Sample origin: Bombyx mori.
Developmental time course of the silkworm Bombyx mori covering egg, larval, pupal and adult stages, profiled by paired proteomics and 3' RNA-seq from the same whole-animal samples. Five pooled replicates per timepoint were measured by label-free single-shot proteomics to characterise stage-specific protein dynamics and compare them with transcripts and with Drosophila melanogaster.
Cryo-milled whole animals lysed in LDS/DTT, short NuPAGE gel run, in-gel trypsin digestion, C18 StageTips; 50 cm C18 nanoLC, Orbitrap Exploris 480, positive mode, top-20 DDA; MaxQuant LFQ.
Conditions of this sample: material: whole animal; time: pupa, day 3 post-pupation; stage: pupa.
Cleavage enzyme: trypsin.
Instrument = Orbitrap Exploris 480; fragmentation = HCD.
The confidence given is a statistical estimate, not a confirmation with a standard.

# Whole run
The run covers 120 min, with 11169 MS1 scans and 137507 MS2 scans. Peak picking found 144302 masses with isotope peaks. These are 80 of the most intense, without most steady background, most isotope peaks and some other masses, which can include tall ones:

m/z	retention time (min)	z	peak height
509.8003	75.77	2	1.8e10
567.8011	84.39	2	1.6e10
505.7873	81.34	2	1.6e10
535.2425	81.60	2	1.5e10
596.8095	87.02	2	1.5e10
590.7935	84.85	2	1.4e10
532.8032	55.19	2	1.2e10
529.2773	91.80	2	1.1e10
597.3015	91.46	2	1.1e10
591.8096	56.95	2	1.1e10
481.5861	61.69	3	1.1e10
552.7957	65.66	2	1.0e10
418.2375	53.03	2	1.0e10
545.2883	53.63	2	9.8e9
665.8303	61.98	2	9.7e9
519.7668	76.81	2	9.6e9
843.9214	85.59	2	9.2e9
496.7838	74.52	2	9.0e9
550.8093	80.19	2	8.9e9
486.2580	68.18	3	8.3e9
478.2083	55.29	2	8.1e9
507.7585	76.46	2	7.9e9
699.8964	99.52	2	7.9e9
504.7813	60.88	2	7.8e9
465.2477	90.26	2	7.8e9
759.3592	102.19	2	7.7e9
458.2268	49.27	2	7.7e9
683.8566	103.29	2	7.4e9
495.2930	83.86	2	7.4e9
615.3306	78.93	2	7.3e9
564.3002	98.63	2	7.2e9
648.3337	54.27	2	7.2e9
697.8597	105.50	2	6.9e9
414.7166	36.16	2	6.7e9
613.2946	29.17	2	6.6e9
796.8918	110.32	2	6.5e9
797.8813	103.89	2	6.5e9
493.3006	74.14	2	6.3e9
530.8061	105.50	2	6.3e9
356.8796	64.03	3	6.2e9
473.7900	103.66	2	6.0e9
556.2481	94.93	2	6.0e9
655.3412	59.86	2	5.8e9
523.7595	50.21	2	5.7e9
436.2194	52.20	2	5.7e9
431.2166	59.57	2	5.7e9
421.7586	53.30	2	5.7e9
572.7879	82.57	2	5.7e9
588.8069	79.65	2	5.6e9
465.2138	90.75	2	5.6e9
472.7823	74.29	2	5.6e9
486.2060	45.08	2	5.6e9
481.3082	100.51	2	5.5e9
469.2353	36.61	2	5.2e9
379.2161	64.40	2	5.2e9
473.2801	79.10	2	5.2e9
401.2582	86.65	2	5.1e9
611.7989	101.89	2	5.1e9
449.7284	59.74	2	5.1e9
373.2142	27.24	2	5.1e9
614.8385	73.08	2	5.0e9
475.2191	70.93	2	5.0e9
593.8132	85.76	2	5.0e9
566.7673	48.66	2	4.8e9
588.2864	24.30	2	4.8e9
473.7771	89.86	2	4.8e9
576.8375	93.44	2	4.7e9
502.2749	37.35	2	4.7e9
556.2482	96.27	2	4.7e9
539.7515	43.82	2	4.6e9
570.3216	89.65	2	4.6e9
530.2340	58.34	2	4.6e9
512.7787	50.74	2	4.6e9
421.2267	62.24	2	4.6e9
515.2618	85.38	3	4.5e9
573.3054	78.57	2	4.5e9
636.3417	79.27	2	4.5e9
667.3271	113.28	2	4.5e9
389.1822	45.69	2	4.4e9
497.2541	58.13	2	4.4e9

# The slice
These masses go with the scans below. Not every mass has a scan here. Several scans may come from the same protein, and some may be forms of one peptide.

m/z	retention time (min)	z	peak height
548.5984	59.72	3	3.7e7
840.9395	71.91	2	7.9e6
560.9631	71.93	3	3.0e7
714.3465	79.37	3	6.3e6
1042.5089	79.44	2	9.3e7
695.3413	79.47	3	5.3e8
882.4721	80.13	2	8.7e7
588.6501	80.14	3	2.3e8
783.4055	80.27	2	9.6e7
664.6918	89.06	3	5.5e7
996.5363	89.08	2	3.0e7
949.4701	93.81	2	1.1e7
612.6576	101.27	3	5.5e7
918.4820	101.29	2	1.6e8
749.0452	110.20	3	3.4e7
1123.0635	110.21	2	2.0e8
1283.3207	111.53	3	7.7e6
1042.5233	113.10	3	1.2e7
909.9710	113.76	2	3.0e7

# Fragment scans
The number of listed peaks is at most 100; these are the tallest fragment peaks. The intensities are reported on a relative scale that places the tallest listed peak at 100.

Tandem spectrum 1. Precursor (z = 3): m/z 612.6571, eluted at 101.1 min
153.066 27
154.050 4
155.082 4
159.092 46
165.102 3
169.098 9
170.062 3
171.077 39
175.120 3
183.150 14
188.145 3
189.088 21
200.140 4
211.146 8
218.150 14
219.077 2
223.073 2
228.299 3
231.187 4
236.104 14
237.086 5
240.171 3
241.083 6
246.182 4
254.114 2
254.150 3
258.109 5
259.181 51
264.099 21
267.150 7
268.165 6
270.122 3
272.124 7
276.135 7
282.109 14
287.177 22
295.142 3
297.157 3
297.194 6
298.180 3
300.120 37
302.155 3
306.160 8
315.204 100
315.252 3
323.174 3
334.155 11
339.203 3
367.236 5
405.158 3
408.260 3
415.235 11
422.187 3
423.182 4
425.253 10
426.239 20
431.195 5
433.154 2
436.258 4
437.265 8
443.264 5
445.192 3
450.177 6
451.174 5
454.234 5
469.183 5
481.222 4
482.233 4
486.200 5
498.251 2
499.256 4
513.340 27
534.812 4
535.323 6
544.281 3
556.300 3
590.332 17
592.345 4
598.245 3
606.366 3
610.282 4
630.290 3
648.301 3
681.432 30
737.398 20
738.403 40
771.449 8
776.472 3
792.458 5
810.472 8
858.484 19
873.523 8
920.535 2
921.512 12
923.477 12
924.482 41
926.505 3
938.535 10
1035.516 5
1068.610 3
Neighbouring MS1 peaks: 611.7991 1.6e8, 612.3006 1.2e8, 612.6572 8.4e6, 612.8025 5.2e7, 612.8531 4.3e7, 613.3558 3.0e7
Best match: QTFAEAVSEPGLAFVAAK (0.90)
Marked peaks:
y2-H2O+ 200.140
y2+ 218.150
y5++ 268.165
b4-NH3+ 431.195
y9++ 437.265
y5+ 535.323
y6+ 606.366
b6-H2O+ 630.290
b6+ 648.301
y8+ 776.472
y9+ 873.523

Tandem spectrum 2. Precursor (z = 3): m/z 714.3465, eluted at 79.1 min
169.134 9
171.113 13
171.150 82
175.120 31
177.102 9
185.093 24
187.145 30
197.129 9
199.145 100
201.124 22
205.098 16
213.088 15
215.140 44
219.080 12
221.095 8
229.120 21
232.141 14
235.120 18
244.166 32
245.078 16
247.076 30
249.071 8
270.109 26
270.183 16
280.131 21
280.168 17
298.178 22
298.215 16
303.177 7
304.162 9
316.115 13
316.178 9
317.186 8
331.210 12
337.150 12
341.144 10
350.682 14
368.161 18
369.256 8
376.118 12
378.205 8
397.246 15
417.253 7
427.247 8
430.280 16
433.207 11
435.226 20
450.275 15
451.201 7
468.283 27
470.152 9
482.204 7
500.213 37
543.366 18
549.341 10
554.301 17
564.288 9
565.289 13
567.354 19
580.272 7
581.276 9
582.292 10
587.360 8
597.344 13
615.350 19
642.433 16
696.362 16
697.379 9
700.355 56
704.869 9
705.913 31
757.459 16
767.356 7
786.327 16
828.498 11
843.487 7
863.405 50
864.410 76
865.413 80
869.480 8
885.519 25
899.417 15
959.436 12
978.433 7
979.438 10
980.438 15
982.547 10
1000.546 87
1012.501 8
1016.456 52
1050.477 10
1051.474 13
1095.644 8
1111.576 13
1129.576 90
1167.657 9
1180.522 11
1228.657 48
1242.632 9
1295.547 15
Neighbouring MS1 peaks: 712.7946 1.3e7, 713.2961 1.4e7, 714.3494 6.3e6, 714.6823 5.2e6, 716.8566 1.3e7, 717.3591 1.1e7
Best match: DPGATTGGELLLGGSDPAH(+57.02)YR (0.70)
Marked peaks:
y1+ 175.120
a2+ 185.093
b2+ 213.088
b3+ 270.109
b4+ 341.144
y5++ 350.682
y9-NH3++ 500.213
y5+ 700.355
b9+ 786.327
b10+ 899.417
y8+ 959.436
b11+ 1012.501
y9+ 1016.456
y11+ 1242.632

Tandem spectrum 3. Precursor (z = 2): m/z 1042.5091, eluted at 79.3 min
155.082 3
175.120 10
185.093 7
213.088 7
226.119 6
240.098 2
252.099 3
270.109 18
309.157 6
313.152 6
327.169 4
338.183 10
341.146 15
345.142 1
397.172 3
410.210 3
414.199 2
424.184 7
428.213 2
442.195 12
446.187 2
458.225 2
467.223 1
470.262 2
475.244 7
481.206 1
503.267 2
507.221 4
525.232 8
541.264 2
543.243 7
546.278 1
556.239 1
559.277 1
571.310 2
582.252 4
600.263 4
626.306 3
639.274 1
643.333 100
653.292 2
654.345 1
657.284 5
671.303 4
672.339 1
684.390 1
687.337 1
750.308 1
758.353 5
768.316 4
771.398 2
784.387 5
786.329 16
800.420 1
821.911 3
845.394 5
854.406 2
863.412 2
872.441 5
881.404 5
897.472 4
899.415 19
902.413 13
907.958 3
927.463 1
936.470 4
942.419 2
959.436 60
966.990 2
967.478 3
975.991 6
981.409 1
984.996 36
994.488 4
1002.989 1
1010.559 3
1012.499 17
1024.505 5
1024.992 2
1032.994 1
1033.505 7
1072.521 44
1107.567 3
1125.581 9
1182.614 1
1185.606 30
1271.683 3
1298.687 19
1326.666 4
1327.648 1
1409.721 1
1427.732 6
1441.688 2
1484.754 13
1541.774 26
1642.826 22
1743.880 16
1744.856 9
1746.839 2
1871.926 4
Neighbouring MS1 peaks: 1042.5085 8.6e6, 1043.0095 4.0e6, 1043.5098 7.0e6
Best match: DPGATTGGELLLGGSDPAHYR (0.99)
Marked peaks:
int(PG) 155.082
y1+ 175.120
a2+ 185.093
b2+ 213.088
int(PGA) 226.119
b3-H2O+ 252.099
b3+ 270.109
a4+ 313.152
int(PGAT) 327.169
y2+ 338.183
b4+ 341.146
int(TGGE) 345.142
a5+ 414.199
b5-H2O+ 424.184
int(PGATT) 428.213
b5+ 442.195
y3+ 475.244
b6-H2O+ 525.232
b6+ 543.243
y4+ 546.278
b7-H2O+ 582.252
b7+ 600.263
y5-NH3+ 626.306
b8-H2O+ 639.274
y5+ 643.333
b8+ 657.284
y6+ 758.353
b9-H2O+ 768.316
y15++ 771.398
b9+ 786.329
y16++ 821.911
y7+ 845.394
y17++ 872.441
b10-H2O+ 881.404
b10+ 899.415
y8+ 902.413
y18++ 907.958
y19-H2O++ 927.463
y19++ 936.470
y9-NH3+ 942.419
y9+ 959.436
y20-H2O++ 975.991
y20++ 984.996
b11-H2O+ 994.488
b11+ 1012.499
precursor-H2O++ 1033.505
y10+ 1072.521
b12-H2O+ 1107.567
b12+ 1125.581
b13+ 1182.614
y11+ 1185.606
y12+ 1298.687
b15+ 1326.666
y13-H2O+ 1409.721
y13+ 1427.732
b16+ 1441.688
y14+ 1484.754
y15+ 1541.774
y16+ 1642.826
y17+ 1743.880
b19+ 1746.839
y19+ 1871.926

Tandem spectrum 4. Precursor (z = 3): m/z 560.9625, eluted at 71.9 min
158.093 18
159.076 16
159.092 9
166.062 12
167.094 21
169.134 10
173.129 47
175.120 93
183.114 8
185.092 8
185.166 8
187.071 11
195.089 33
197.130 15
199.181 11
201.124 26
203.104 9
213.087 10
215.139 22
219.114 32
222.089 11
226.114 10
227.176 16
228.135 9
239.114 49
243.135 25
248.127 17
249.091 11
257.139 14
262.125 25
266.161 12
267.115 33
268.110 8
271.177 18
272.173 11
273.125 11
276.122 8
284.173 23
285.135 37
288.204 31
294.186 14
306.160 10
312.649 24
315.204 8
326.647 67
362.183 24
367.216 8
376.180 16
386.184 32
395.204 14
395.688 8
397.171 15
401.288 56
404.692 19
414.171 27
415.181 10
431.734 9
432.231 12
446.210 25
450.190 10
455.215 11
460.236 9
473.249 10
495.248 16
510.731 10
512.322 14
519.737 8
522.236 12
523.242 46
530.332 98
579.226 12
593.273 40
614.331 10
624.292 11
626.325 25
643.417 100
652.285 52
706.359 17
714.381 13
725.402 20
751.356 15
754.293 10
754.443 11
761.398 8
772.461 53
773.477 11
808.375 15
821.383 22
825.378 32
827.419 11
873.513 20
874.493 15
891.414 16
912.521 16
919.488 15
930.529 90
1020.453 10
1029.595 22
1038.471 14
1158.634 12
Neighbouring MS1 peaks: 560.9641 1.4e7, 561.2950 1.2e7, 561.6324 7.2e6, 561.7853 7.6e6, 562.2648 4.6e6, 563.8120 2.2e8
Best match: THFHEVGTELELLR (0.99)
Marked peaks:
y1-NH3+ 158.093
int(GT) 159.076
y1+ 175.120
int(LL-CO) 199.181
int(EL-CO) 215.139
int(LL) 227.176
b2+ 239.114
int(EL) 243.135
int(HF-CO) 257.139
b4++ 262.125
y2-NH3+ 271.177
int(HF) 285.135
y2+ 288.204
b5++ 326.647
b6++ 376.180
b3+ 386.184
b7-H2O++ 395.688
y3+ 401.288
b7++ 404.692
b8-H2O++ 446.210
b8++ 455.215
a4+ 495.248
b9-H2O++ 510.731
y4-H2O+ 512.322
b9++ 519.737
b4+ 523.242
y4+ 530.332
a5+ 624.292
y5+ 643.417
b5+ 652.285
b6+ 751.356
y6-H2O+ 754.443
y6+ 772.461
b7+ 808.375
y7+ 873.513
b8-H2O+ 891.414
y8-H2O+ 912.521
y8+ 930.529
b9-H2O+ 1020.453
y9+ 1029.595
b9+ 1038.471
y10+ 1158.634

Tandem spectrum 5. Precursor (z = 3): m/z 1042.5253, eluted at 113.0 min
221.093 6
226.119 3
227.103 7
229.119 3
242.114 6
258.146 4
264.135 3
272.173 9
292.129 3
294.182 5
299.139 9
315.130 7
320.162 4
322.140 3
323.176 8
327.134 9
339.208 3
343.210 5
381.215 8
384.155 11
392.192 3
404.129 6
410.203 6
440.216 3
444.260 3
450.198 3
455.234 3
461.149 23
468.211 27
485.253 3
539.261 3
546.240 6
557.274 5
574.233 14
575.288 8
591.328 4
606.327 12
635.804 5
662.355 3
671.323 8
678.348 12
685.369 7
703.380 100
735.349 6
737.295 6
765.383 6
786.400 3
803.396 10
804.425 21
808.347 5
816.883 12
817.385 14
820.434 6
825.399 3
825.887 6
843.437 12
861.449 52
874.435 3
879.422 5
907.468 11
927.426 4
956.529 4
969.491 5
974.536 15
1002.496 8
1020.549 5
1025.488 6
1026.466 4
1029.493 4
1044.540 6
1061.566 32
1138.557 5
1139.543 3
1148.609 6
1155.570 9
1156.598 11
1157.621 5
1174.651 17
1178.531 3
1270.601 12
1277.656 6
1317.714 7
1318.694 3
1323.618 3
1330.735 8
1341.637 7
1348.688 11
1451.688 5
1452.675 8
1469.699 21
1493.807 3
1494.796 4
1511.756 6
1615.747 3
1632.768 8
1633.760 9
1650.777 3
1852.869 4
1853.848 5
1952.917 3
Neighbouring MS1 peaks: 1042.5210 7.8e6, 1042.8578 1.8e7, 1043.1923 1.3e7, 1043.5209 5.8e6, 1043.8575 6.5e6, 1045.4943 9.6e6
Best match: GPSPEPLSNYLDAQYYGVISIGTPPQSFK (0.99)
Marked peaks:
int(YG) 221.093
int(PQ) 226.119
int(PE) 227.103
int(LD) 229.119
b3+ 242.114
int(SIG) 258.146
int(QY-CO) 264.135
int(QY) 292.129
y2+ 294.182
int(YY-CO) 299.139
int(DAQ) 315.130
int(YGV) 320.162
int(YY) 327.134
y3+ 381.215
int(YYG) 384.155
int(PPQS) 410.203
a5+ 440.216
b5-H2O+ 450.198
b5+ 468.211
int(PPQSF) 557.274
int(PLSNY) 575.288
y5+ 606.327
b7+ 678.348
y6-H2O+ 685.369
y6+ 703.380
b8+ 765.383
y7+ 804.425
y8-H2O+ 843.437
y8+ 861.449
b9+ 879.422
y9-H2O+ 956.529
y9+ 974.536
y10-NH3+ 1044.540
y10+ 1061.566
b11+ 1155.570
y11-NH3+ 1157.621
y11+ 1174.651
b12+ 1270.601
b13-H2O+ 1323.618
y13+ 1330.735
b13+ 1341.637
b14-H2O+ 1451.688
b14-NH3+ 1452.675
b14+ 1469.699
y14+ 1493.807
b15-NH3+ 1615.747
b15+ 1632.768
b15+ isotope 1633.760

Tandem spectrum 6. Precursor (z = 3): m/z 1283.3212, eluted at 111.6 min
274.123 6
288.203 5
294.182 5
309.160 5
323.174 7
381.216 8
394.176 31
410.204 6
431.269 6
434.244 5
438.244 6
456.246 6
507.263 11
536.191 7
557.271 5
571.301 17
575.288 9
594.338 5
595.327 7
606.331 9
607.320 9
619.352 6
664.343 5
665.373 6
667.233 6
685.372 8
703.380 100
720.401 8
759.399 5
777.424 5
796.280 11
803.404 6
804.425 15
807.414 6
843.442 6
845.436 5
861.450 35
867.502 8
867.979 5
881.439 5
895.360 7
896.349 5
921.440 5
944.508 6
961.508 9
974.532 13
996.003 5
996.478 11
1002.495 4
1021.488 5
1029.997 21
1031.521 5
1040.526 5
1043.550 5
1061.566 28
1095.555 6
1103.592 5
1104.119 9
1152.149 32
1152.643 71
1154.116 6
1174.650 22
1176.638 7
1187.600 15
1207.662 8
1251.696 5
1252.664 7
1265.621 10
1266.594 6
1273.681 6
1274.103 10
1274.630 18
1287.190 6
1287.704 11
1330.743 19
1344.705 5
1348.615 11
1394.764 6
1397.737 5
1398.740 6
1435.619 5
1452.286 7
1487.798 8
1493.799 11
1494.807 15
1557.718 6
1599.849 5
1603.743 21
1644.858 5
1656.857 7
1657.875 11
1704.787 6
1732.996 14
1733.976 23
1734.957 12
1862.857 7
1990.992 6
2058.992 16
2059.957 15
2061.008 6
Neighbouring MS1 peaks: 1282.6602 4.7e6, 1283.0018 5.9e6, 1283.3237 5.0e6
Best match: LKYDVTGPSPEPLSNYLDAQYYGVISIGTPPQSFK selected as M+3 (0.95)
Marked peaks:
y2+ 294.182
int(PPQ) 323.174
y3+ 381.216
int(PPQS) 410.204
int(PPQSF) 557.271
int(PLSNY) 575.288
y5+ 606.331
b5+ 619.352
y6-H2O+ 685.372
y6+ 703.380
b6+ 720.401
b7-H2O+ 759.399
b7+ 777.424
y7+ 804.425
y8-H2O+ 843.442
y8+ 861.450
b16++ 881.439
b9+ 961.508
y9+ 974.532
y10-H2O+ 1043.550
y10+ 1061.566
y11+ 1174.650
b11+ 1187.600
y13+ 1330.743
b13+ 1397.737
b13+ isotope 1398.740
y14+ 1493.799
y14+ isotope 1494.807
y15+ 1656.857
y15+ isotope 1657.875
b19+ 2061.008

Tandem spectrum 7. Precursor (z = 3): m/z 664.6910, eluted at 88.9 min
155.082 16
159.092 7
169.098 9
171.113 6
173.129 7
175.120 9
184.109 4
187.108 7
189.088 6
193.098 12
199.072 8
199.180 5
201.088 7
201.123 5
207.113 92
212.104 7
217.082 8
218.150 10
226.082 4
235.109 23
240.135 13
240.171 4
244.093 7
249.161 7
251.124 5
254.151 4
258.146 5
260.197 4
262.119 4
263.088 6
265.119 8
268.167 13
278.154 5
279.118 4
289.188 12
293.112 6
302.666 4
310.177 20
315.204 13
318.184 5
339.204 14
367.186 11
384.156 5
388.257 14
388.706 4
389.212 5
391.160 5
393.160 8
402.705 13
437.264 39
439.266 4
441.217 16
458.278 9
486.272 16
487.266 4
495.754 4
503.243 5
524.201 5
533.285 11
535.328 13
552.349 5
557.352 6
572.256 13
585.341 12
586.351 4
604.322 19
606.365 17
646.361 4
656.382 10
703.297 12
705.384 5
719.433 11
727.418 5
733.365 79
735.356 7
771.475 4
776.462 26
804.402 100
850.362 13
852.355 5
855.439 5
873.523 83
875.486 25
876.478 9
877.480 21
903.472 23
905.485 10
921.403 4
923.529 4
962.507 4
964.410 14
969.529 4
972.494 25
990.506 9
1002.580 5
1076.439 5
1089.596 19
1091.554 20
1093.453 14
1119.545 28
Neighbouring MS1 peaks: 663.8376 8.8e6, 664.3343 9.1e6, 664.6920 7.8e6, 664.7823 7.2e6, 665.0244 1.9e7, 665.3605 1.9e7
Against scan 1, this peptide measures about 156.10 Da heavier. Recurring here: scan 1's y2+, y5+, y5++, y6+, y8+, y9+ and y9++. Moved by the same mass: that scan's b6+ to 804.402 (b7+ here).
Best match: RQTFAEAVSEPGLAFVAAK (0.99)
Marked peaks:
int(PG) 155.082
int(VS-H2O) 169.098
int(AV) 171.113
int(VS) 187.108
int(SE-CO) 189.088
int(SE-H2O) 199.072
int(AE) 201.088
y2-NH3+ 201.123
int(SE) 217.082
y2+ 218.150
int(AVS-H2O) 240.135
int(AVS) 258.146
y5++ 268.167
y3+ 289.188
b5++ 302.666
int(AFV) 318.184
int(PGLA) 339.204
b6++ 367.186
y4+ 388.257
b7++ 402.705
y9++ 437.264
int(PGLAF) 486.272
b9++ 495.754
b4+ 533.285
y5+ 535.328
int(PGLAFV) 585.341
b5+ 604.322
y6+ 606.365
b6+ 733.365
y8+ 776.462
b7+ 804.402
y9+ 873.523
b8+ 903.472
a9+ 962.507
b9-H2O+ 972.494
b9+ 990.506
y11+ 1089.596
a10+ 1091.554
b10+ 1119.545
Apparently also in the isolation window: AYENFMMMYK/2 at m/z 664.28, with b2+ 235.109, y2+ 310.177, y3+ 441.217, y4+ 572.256, y5+ 703.297, y7+ 964.410, y8+ 1093.453

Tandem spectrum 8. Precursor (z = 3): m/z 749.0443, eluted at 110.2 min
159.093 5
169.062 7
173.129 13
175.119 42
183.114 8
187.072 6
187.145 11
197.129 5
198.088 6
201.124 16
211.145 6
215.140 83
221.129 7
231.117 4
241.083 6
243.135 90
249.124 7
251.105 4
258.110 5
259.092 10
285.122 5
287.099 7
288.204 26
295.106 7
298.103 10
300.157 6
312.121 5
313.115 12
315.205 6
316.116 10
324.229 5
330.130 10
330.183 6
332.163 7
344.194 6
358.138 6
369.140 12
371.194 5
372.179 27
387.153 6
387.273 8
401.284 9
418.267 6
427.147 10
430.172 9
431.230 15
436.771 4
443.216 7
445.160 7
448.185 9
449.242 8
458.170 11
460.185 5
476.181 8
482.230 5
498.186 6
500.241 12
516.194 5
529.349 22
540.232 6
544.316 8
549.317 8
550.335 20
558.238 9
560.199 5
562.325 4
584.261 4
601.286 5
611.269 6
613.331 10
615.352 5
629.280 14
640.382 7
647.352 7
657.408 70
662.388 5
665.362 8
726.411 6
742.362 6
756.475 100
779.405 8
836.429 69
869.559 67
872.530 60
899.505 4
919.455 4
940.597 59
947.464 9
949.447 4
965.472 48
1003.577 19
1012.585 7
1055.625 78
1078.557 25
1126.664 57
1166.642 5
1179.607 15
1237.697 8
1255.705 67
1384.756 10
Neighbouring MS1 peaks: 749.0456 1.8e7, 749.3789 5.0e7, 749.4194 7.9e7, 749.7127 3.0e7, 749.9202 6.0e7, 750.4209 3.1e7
Best match: VTFTIAGNDFTLEGNDYVLR (0.99)
Marked peaks:
a2+ 173.129
y1+ 175.119
b2-H2O+ 183.114
b2+ 201.124
int(GND) 287.099
y2+ 288.204
int(LEG) 300.157
b3-H2O+ 330.183
int(AGND) 358.138
y3+ 387.273
b4-H2O+ 431.230
b4+ 449.242
b5-H2O+ 544.316
y4+ 550.335
b5+ 562.325
b6-H2O+ 615.352
y5-H2O+ 647.352
y5+ 665.362
y6+ 779.405
y7+ 836.429
b9+ 919.455
y8-H2O+ 947.464
y8+ 965.472
y9+ 1078.557
y10+ 1179.607

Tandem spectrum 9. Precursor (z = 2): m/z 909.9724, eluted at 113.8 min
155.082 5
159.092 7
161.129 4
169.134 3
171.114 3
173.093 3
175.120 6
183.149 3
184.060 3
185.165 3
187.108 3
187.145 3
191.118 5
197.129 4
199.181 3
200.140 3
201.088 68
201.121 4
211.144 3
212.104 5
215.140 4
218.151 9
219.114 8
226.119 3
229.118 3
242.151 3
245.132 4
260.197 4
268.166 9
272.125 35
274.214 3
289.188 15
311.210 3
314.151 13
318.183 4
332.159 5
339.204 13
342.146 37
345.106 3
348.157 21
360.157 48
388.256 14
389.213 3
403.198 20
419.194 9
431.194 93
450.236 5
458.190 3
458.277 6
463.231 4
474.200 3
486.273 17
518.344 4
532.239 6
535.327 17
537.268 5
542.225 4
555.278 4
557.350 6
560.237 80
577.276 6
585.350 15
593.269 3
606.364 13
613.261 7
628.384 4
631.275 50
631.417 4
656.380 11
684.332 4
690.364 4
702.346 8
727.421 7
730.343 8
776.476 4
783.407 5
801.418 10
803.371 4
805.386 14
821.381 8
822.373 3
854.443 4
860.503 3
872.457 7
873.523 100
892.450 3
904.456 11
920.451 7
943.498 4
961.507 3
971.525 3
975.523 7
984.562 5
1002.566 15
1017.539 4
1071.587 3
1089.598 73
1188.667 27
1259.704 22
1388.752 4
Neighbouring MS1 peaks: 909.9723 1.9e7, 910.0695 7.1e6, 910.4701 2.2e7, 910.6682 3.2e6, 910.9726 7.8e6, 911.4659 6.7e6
Relative to scan 1, the neutral mass is about 17.02 Da lighter. Shared peaks include scan 1's y2+, y5+, y6+, y8+ and y9+. Shifted by that mass: scan 1's b6+ to 631.275.
Best match: (-17.03)-QTFAEAVSEPGLAFVAAK (0.99)
Marked peaks:
int(PG) 155.082
int(AV) 171.114
int(AE-CO) 173.093
int(VS) 187.108
int(FA-CO) 191.118
y2-H2O+ 200.140
int(AE) 201.088
y2+ 218.151
int(FA) 219.114
int(GLA) 242.151
int(PGL) 268.166
int(AEA) 272.125
y3+ 289.188
int(AFV) 318.183
a3+ 332.159
int(PGLA) 339.204
b3-H2O+ 342.146
int(FAE) 348.157
b3+ 360.157
y4+ 388.256
a4+ 403.198
int(FAEA) 419.194
b4+ 431.194
int(PGLAF) 486.273
a5+ 532.239
y5+ 535.327
b5-H2O+ 542.225
b5+ 560.237
y6+ 606.364
b6-H2O+ 613.261
b6+ 631.275
a7+ 702.346
b7+ 730.343
y8+ 776.476
y9+ 873.523
y10-H2O+ 984.562
y10+ 1002.566
y11-H2O+ 1071.587
y11+ 1089.598
y12+ 1188.667
y13+ 1259.704
y14+ 1388.752

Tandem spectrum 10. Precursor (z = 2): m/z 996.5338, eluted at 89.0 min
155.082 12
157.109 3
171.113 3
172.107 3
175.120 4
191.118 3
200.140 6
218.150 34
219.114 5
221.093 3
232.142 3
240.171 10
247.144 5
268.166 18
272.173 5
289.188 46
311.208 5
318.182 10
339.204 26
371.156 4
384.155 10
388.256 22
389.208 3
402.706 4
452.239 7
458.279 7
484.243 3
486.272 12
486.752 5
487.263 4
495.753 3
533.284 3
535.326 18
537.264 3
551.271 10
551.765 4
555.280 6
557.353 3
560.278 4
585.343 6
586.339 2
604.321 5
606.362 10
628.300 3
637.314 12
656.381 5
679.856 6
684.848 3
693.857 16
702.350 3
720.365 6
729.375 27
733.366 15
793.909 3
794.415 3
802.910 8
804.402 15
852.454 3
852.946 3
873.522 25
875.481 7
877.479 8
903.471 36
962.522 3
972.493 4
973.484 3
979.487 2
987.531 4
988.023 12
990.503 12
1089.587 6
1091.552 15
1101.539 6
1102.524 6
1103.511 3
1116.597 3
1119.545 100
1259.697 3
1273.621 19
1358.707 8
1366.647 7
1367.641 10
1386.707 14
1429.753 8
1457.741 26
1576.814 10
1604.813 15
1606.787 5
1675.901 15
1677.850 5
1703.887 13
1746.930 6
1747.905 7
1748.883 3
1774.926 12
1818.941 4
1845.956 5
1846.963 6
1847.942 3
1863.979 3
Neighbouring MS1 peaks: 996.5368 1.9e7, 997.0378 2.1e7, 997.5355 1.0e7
Same neutral mass as scan 7, at another charge and at about the same time. The peaks in common include that scan's b10+, y2+, y3+, y4+, y5+, y6+, y9+ and y11+.
Best match: RQTFAEAVSEPGLAFVAAK (0.99)
Marked peaks:
int(PG) 155.082
int(AV) 171.113
int(FA-CO) 191.118
y2-H2O+ 200.140
y2+ 218.150
int(FA) 219.114
int(FV) 247.144
int(PGL) 268.166
y3+ 289.188
int(AFV) 318.182
int(PGLA) 339.204
int(SEPG) 371.156
y4+ 388.256
int(PGLAF) 486.272
b9-H2O++ 486.752
b9++ 495.753
b4+ 533.284
y5+ 535.326
b10-H2O++ 551.271
b10-NH3++ 551.765
b10++ 560.278
int(PGLAFV) 585.343
b5+ 604.321
y6+ 606.362
b12++ 637.314
b13-H2O++ 684.848
b13++ 693.857
b14-H2O++ 720.365
b14++ 729.375
b6+ 733.366
b15-H2O++ 793.909
b15-H2O++ isotope 794.415
b15++ 802.910
b7+ 804.402
y9+ 873.522
a8+ 875.481
b8+ 903.471
b9-H2O+ 972.493
b9-NH3+ 973.484
precursor-H2O++ 987.531
precursor-NH3++ 988.023
b9+ 990.503
y11+ 1089.587
a10+ 1091.552
b10-H2O+ 1101.539
b10-NH3+ 1102.524
b10+ 1119.545
y13+ 1259.697
b12+ 1273.621
a13+ 1358.707
b13+ 1386.707
a14+ 1429.753
b14+ 1457.741
a15+ 1576.814
b15+ 1604.813
b16+ 1703.887
a17+ 1746.930
b17+ 1774.926
y18-NH3+ 1818.941
b18+ 1845.956
b18+ isotope 1846.963

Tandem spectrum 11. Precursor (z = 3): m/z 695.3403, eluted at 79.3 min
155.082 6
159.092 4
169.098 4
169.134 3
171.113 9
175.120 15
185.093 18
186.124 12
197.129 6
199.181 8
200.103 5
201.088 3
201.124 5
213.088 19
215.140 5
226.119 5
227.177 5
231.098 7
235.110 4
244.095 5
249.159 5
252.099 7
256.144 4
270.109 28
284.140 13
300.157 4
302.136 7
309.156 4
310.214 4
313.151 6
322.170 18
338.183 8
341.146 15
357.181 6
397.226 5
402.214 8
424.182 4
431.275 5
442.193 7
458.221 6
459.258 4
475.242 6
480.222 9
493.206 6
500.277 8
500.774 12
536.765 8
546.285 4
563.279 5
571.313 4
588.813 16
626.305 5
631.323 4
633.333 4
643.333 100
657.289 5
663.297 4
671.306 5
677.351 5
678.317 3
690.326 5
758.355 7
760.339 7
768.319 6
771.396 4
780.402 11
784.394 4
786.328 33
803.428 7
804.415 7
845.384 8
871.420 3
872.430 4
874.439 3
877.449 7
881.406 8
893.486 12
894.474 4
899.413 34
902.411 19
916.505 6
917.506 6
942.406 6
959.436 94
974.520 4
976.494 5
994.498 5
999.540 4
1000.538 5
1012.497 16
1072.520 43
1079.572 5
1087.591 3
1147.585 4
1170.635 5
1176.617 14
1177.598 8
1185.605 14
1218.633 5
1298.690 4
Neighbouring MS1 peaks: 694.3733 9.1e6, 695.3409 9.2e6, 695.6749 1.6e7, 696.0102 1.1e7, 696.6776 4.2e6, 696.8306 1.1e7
Same neutral mass as scan 3, at another charge and at about the same time. Recurring here: that scan's y5+, y6+, y8+, y9+, y10+, y11+, y12+ and y15++.
Best match: DPGATTGGELLLGGSDPAHYR (0.98)
Marked peaks:
int(PG) 155.082
int(PA) 169.098
int(LG) 171.113
y1+ 175.120
a2+ 185.093
int(LL-CO) 199.181
b2+ 213.088
int(PGA) 226.119
int(LL) 227.177
int(GGE) 244.095
b3-H2O+ 252.099
b3+ 270.109
int(GEL) 300.157
a4+ 313.151
y5++ 322.170
y2+ 338.183
b4+ 341.146
b5-H2O+ 424.182
b5+ 442.193
y3-NH3+ 458.221
y3+ 475.242
y9++ 480.222
y10++ 536.765
y4+ 546.285
y5-NH3+ 626.305
y5+ 643.333
b8+ 657.289
y6+ 758.355
b9-H2O+ 768.319
y15++ 771.396
b9+ 786.328
a10+ 871.420
b10-H2O+ 881.406
b10+ 899.413
y8+ 902.411
y9-NH3+ 942.406
y9+ 959.436
b11+ 1012.497
y10+ 1072.520
y11+ 1185.605
y12+ 1298.690
Apparently also in the isolation window: NVPWIFSDQRK/2 at m/z 695.37, with y3+ 431.275, y5+ 633.333, y6+ 780.402, y7+ 893.486, y8+ 1079.572, y9+ 1176.617

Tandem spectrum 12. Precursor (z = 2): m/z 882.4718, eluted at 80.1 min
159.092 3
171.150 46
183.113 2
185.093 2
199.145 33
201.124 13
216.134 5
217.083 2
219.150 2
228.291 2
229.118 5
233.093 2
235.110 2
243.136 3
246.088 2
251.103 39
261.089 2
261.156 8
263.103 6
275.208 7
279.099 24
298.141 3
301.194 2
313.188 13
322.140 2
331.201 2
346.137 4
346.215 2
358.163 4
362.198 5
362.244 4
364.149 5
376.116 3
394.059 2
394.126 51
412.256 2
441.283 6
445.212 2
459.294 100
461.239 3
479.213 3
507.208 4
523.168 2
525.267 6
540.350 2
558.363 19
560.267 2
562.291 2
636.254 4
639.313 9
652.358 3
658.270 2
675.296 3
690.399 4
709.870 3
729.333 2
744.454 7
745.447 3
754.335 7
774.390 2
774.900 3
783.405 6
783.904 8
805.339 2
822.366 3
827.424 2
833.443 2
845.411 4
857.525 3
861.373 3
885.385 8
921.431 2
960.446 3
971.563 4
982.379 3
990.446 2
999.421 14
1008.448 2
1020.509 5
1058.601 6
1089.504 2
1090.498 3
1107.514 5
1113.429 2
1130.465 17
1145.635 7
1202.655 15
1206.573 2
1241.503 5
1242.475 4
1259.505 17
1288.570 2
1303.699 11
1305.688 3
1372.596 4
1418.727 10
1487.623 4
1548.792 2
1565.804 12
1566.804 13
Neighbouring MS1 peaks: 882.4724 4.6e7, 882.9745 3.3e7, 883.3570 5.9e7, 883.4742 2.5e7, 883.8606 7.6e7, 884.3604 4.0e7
Best match: VVFDTGSSNLWVPSKK (0.99)
Marked peaks:
immonium W 159.092
a2+ 171.150
int(PS) 185.093
b2+ 199.145
int(SK) 216.134
int(DT) 217.083
int(FD-CO) 235.110
int(FD) 263.103
y2+ 275.208
int(PSK) 313.188
int(GSSN) 346.137
b3+ 346.215
y3+ 362.244
int(FDT) 364.149
int(VPSK) 412.256
y4-H2O+ 441.283
y4+ 459.294
b4+ 461.239
y5-H2O+ 540.350
y5+ 558.363
b5+ 562.291
y12++ 652.358
y13++ 709.870
y6+ 744.454
y14-H2O++ 774.390
y14-NH3++ 774.900
y14++ 783.405
y14++ isotope 783.904
y7+ 857.525
y8+ 971.563
b10+ 1020.509
y9+ 1058.601
y10+ 1145.635
y11+ 1202.655
b11+ 1206.573
y12+ 1303.699
y13+ 1418.727
y14-NH3+ 1548.792
y14+ 1565.804
y14+ isotope 1566.804
Apparently also in the isolation window: DYDIEMNMDNYTNK/2 at m/z 883.36, with y2+ 261.156, b2+ 279.099, b3+ 394.126, b4+ 507.208, y4+ 525.267, b5+ 636.254, y5+ 639.313, y6+ 754.335, y7+ 885.385, y8+ 999.421, y9+ 1130.465, y10+ 1259.505, y11+ 1372.596, y12+ 1487.623

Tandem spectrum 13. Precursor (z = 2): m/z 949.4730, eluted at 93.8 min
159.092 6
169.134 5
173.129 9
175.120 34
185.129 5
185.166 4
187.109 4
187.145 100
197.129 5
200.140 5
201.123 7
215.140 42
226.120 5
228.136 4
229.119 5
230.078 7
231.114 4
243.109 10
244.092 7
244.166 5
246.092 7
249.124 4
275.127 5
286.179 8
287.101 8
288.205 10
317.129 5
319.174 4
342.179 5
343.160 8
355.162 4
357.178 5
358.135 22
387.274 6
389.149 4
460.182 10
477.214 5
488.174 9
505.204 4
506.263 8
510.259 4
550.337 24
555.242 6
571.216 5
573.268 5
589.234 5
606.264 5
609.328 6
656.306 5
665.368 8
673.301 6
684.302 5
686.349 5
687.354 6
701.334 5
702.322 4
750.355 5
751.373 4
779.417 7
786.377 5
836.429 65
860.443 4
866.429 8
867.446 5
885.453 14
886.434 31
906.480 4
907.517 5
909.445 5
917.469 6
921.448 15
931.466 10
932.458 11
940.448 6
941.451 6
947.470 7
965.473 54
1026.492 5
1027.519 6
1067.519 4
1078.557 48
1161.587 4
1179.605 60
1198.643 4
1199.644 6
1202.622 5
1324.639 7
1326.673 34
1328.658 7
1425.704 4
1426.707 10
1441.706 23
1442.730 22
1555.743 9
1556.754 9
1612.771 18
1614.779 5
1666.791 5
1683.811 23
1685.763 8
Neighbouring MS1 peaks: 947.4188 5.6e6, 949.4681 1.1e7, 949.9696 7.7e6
Against scan 8, this peptide measures about 347.18 Da lighter. The peaks in common include scan 8's y2+, y3+, y4+, y5+, y7+, y8+, y9+ and y10+. Moved by the same mass: that scan's b5+ to 215.140 (b2+ here).
Best match: TIAGNDFTLEGNDYVLR (0.99)
Marked peaks:
y1+ 175.120
int(IA) 185.129
a2+ 187.145
b2-H2O+ 197.129
b2+ 215.140
int(ND) 230.078
int(FT-H2O) 231.114
int(AGN) 243.109
int(FT) 249.124
b3+ 286.179
int(GND) 287.101
y2+ 288.205
int(AGND) 358.135
y3+ 387.274
y4+ 550.337
b6-NH3+ 555.242
y5+ 665.368
b7-H2O+ 701.334
y7+ 836.429
y8-H2O+ 947.470
y8+ 965.473
y9+ 1078.557
y10-H2O+ 1161.587
y10+ 1179.605
y11+ 1326.673
y12+ 1441.706
y13+ 1555.743
y13+ isotope 1556.754
y14+ 1612.771
y15-NH3+ 1666.791
y15+ 1683.811

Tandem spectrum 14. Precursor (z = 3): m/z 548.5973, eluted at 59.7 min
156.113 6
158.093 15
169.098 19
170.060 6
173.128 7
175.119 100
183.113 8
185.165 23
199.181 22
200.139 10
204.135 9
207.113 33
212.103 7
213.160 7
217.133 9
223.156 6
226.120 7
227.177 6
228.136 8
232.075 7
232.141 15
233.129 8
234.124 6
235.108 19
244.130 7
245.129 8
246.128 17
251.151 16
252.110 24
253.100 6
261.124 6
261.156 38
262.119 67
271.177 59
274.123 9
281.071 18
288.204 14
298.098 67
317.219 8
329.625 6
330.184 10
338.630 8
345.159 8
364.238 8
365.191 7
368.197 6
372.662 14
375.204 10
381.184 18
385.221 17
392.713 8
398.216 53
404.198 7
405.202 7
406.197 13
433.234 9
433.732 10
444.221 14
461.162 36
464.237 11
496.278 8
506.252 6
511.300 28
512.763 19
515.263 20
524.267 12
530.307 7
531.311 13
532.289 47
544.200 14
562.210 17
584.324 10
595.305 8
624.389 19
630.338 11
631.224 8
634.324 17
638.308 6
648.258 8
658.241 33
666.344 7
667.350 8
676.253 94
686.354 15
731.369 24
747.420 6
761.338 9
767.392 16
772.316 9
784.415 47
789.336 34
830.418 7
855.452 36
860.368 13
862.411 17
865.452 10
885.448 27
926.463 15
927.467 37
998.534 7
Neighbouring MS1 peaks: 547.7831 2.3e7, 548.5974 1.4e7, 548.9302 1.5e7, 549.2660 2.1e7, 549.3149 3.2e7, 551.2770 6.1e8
Best match: C(+57.02)HYTNIAC(+57.02)LLHNK (0.99)
Marked peaks:
y2-NH3+ 244.130
y2+ 261.156
b2+ 298.098
b5-H2O++ 329.625
b5++ 338.630
int(IAC(+57.02)) 345.159
int(LLH) 364.238
int(LHN) 365.191
y6++ 392.713
y3+ 398.216
b3+ 461.162
y4+ 511.300
int(C(+57.02)LLH) 524.267
b4-H2O+ 544.200
b4+ 562.210
y5+ 624.389
a5+ 648.258
b5-H2O+ 658.241
b5+ 676.253
a6+ 761.338
y6-NH3+ 767.392
b6-NH3+ 772.316
y6+ 784.415
b6+ 789.336
y7+ 855.452
b7+ 860.368

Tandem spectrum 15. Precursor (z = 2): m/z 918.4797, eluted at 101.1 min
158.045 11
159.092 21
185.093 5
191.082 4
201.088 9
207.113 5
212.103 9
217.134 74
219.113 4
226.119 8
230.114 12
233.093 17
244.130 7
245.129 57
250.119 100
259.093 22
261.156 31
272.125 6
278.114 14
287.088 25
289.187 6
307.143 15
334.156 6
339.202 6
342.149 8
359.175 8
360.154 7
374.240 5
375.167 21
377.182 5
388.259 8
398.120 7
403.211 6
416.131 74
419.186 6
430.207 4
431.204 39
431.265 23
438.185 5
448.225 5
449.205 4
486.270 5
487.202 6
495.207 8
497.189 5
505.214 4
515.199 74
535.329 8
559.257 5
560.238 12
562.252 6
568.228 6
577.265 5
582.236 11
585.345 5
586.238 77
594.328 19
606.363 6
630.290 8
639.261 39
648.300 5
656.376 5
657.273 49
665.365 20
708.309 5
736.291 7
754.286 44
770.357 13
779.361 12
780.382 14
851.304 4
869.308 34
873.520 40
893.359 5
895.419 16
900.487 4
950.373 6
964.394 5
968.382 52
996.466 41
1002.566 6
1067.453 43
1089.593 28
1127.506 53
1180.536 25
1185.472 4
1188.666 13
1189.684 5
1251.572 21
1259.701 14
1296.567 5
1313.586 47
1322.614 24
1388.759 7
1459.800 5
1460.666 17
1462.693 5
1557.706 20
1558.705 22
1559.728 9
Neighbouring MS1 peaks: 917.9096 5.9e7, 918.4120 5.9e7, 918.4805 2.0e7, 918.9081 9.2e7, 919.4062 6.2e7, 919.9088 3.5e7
Same neutral mass as scan 1, at another charge and at about the same time. The peaks in common include scan 1's b6+, y5+, y6+ and y9+.
Best match: QTFAEAVSEPGLAFVAAK (0.90)
Marked peaks:
b2-H2O+ 212.103
b2+ 230.114
y3+ 289.187
b3-H2O+ 359.175
b3-NH3+ 360.154
b3+ 377.182
y4+ 388.259
b4-H2O+ 430.207
b4+ 448.225
y5+ 535.329
b5-H2O+ 559.257
b5-NH3+ 560.238
b5+ 577.265
y6+ 606.363
b6-H2O+ 630.290
b6+ 648.300
y9+ 873.520
y10+ 1002.566
y11+ 1089.593
y12+ 1188.666
y13+ 1259.701
y14+ 1388.759
y15+ 1459.800

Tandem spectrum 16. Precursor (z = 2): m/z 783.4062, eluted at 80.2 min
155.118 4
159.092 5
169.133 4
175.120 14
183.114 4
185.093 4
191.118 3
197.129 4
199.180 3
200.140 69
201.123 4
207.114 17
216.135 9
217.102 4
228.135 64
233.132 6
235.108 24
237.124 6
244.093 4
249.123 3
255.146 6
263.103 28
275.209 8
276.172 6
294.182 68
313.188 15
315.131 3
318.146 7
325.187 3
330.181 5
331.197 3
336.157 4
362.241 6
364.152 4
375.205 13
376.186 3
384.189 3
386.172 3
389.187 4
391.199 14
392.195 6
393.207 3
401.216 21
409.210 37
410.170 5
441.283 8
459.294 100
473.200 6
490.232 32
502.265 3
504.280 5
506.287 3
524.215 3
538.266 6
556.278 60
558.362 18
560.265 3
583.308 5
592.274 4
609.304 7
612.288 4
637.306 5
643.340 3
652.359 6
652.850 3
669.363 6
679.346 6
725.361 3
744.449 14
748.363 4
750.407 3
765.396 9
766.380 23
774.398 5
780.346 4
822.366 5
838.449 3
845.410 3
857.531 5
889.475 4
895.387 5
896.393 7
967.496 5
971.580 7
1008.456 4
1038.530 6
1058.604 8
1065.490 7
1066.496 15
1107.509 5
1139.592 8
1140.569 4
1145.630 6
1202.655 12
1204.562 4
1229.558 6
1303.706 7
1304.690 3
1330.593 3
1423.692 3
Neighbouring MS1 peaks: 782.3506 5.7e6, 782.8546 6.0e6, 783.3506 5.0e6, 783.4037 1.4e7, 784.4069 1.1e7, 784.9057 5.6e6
Compared with scan 12, this peptide measures about 198.13 Da lighter. Shared peaks include that scan's y6+, y7+, y8+, y9+, y10+, y11+, y12+ and y12++. Shifted by that mass: that scan's b4+ to 263.103 (b2+ here), b5+ to 364.152 (b3+ here), b10+ to 822.366 (b8+ here), b11+ to 1008.456 (b9+ here).
Best match: FDTGSSNLWVPSKK (0.99)
Marked peaks:
immonium W 159.092
a2+ 235.108
b2+ 263.103
y2+ 275.209
int(PSK) 313.188
a3+ 336.157
y3+ 362.241
b3+ 364.152
y4-H2O+ 441.283
y4+ 459.294
y5+ 558.362
y12++ 652.359
y6+ 744.449
precursor-H2O++ 774.398
b8+ 822.366
y7+ 857.531
y8+ 971.580
b9+ 1008.456
y9+ 1058.604
b10+ 1107.509
y10+ 1145.630
y11+ 1202.655
b11+ 1204.562
y12+ 1303.706

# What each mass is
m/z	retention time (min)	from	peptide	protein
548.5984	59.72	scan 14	C(+57.02)HYTNIAC(+57.02)LLHNK	CathD (Q4U5S3)
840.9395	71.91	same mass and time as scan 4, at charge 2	THFHEVGTELELLR	CathD (Q4U5S3)
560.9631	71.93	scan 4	THFHEVGTELELLR	CathD (Q4U5S3)
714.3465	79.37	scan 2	DPGATTGGELLLGGSDPAH(+57.02)YR (uncertain)	CathD (Q4U5S3), if the peptide is right
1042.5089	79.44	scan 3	DPGATTGGELLLGGSDPAHYR	CathD (Q4U5S3)
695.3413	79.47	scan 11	DPGATTGGELLLGGSDPAHYR	CathD (Q4U5S3)
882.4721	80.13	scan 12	VVFDTGSSNLWVPSKK	CathD (Q4U5S3)
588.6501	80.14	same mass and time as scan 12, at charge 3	VVFDTGSSNLWVPSKK	CathD (Q4U5S3)
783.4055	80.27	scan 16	FDTGSSNLWVPSKK	CathD (Q4U5S3)
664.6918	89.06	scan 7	RQTFAEAVSEPGLAFVAAK	CathD (Q4U5S3)
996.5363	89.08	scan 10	RQTFAEAVSEPGLAFVAAK	CathD (Q4U5S3)
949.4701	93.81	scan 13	TIAGNDFTLEGNDYVLR	a variant or close relative of CathD (Q4U5S3)
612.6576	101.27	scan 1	QTFAEAVSEPGLAFVAAK	CathD (Q4U5S3)
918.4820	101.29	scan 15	QTFAEAVSEPGLAFVAAK	CathD (Q4U5S3)
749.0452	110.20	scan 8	VTFTIAGNDFTLEGNDYVLR	a variant or close relative of CathD (Q4U5S3)
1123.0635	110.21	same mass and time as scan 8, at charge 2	VTFTIAGNDFTLEGNDYVLR	a variant or close relative of CathD (Q4U5S3)
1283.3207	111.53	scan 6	LKYDVTGPSPEPLSNYLDAQYYGVISIGTPPQSFK selected as M+3	CathD (Q4U5S3)
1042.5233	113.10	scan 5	GPSPEPLSNYLDAQYYGVISIGTPPQSFK	CathD (Q4U5S3)
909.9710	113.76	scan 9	(-17.03)-QTFAEAVSEPGLAFVAAK	CathD (Q4U5S3)

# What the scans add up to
- Scans 1, 3, 4, 5, 6, 7, 8, 9, 10, 11, 12, 13, 14, 15 and 16: 11 peptides of CathD (692768, Q4U5S3) or of its close relatives. Scan 2 may belong here too.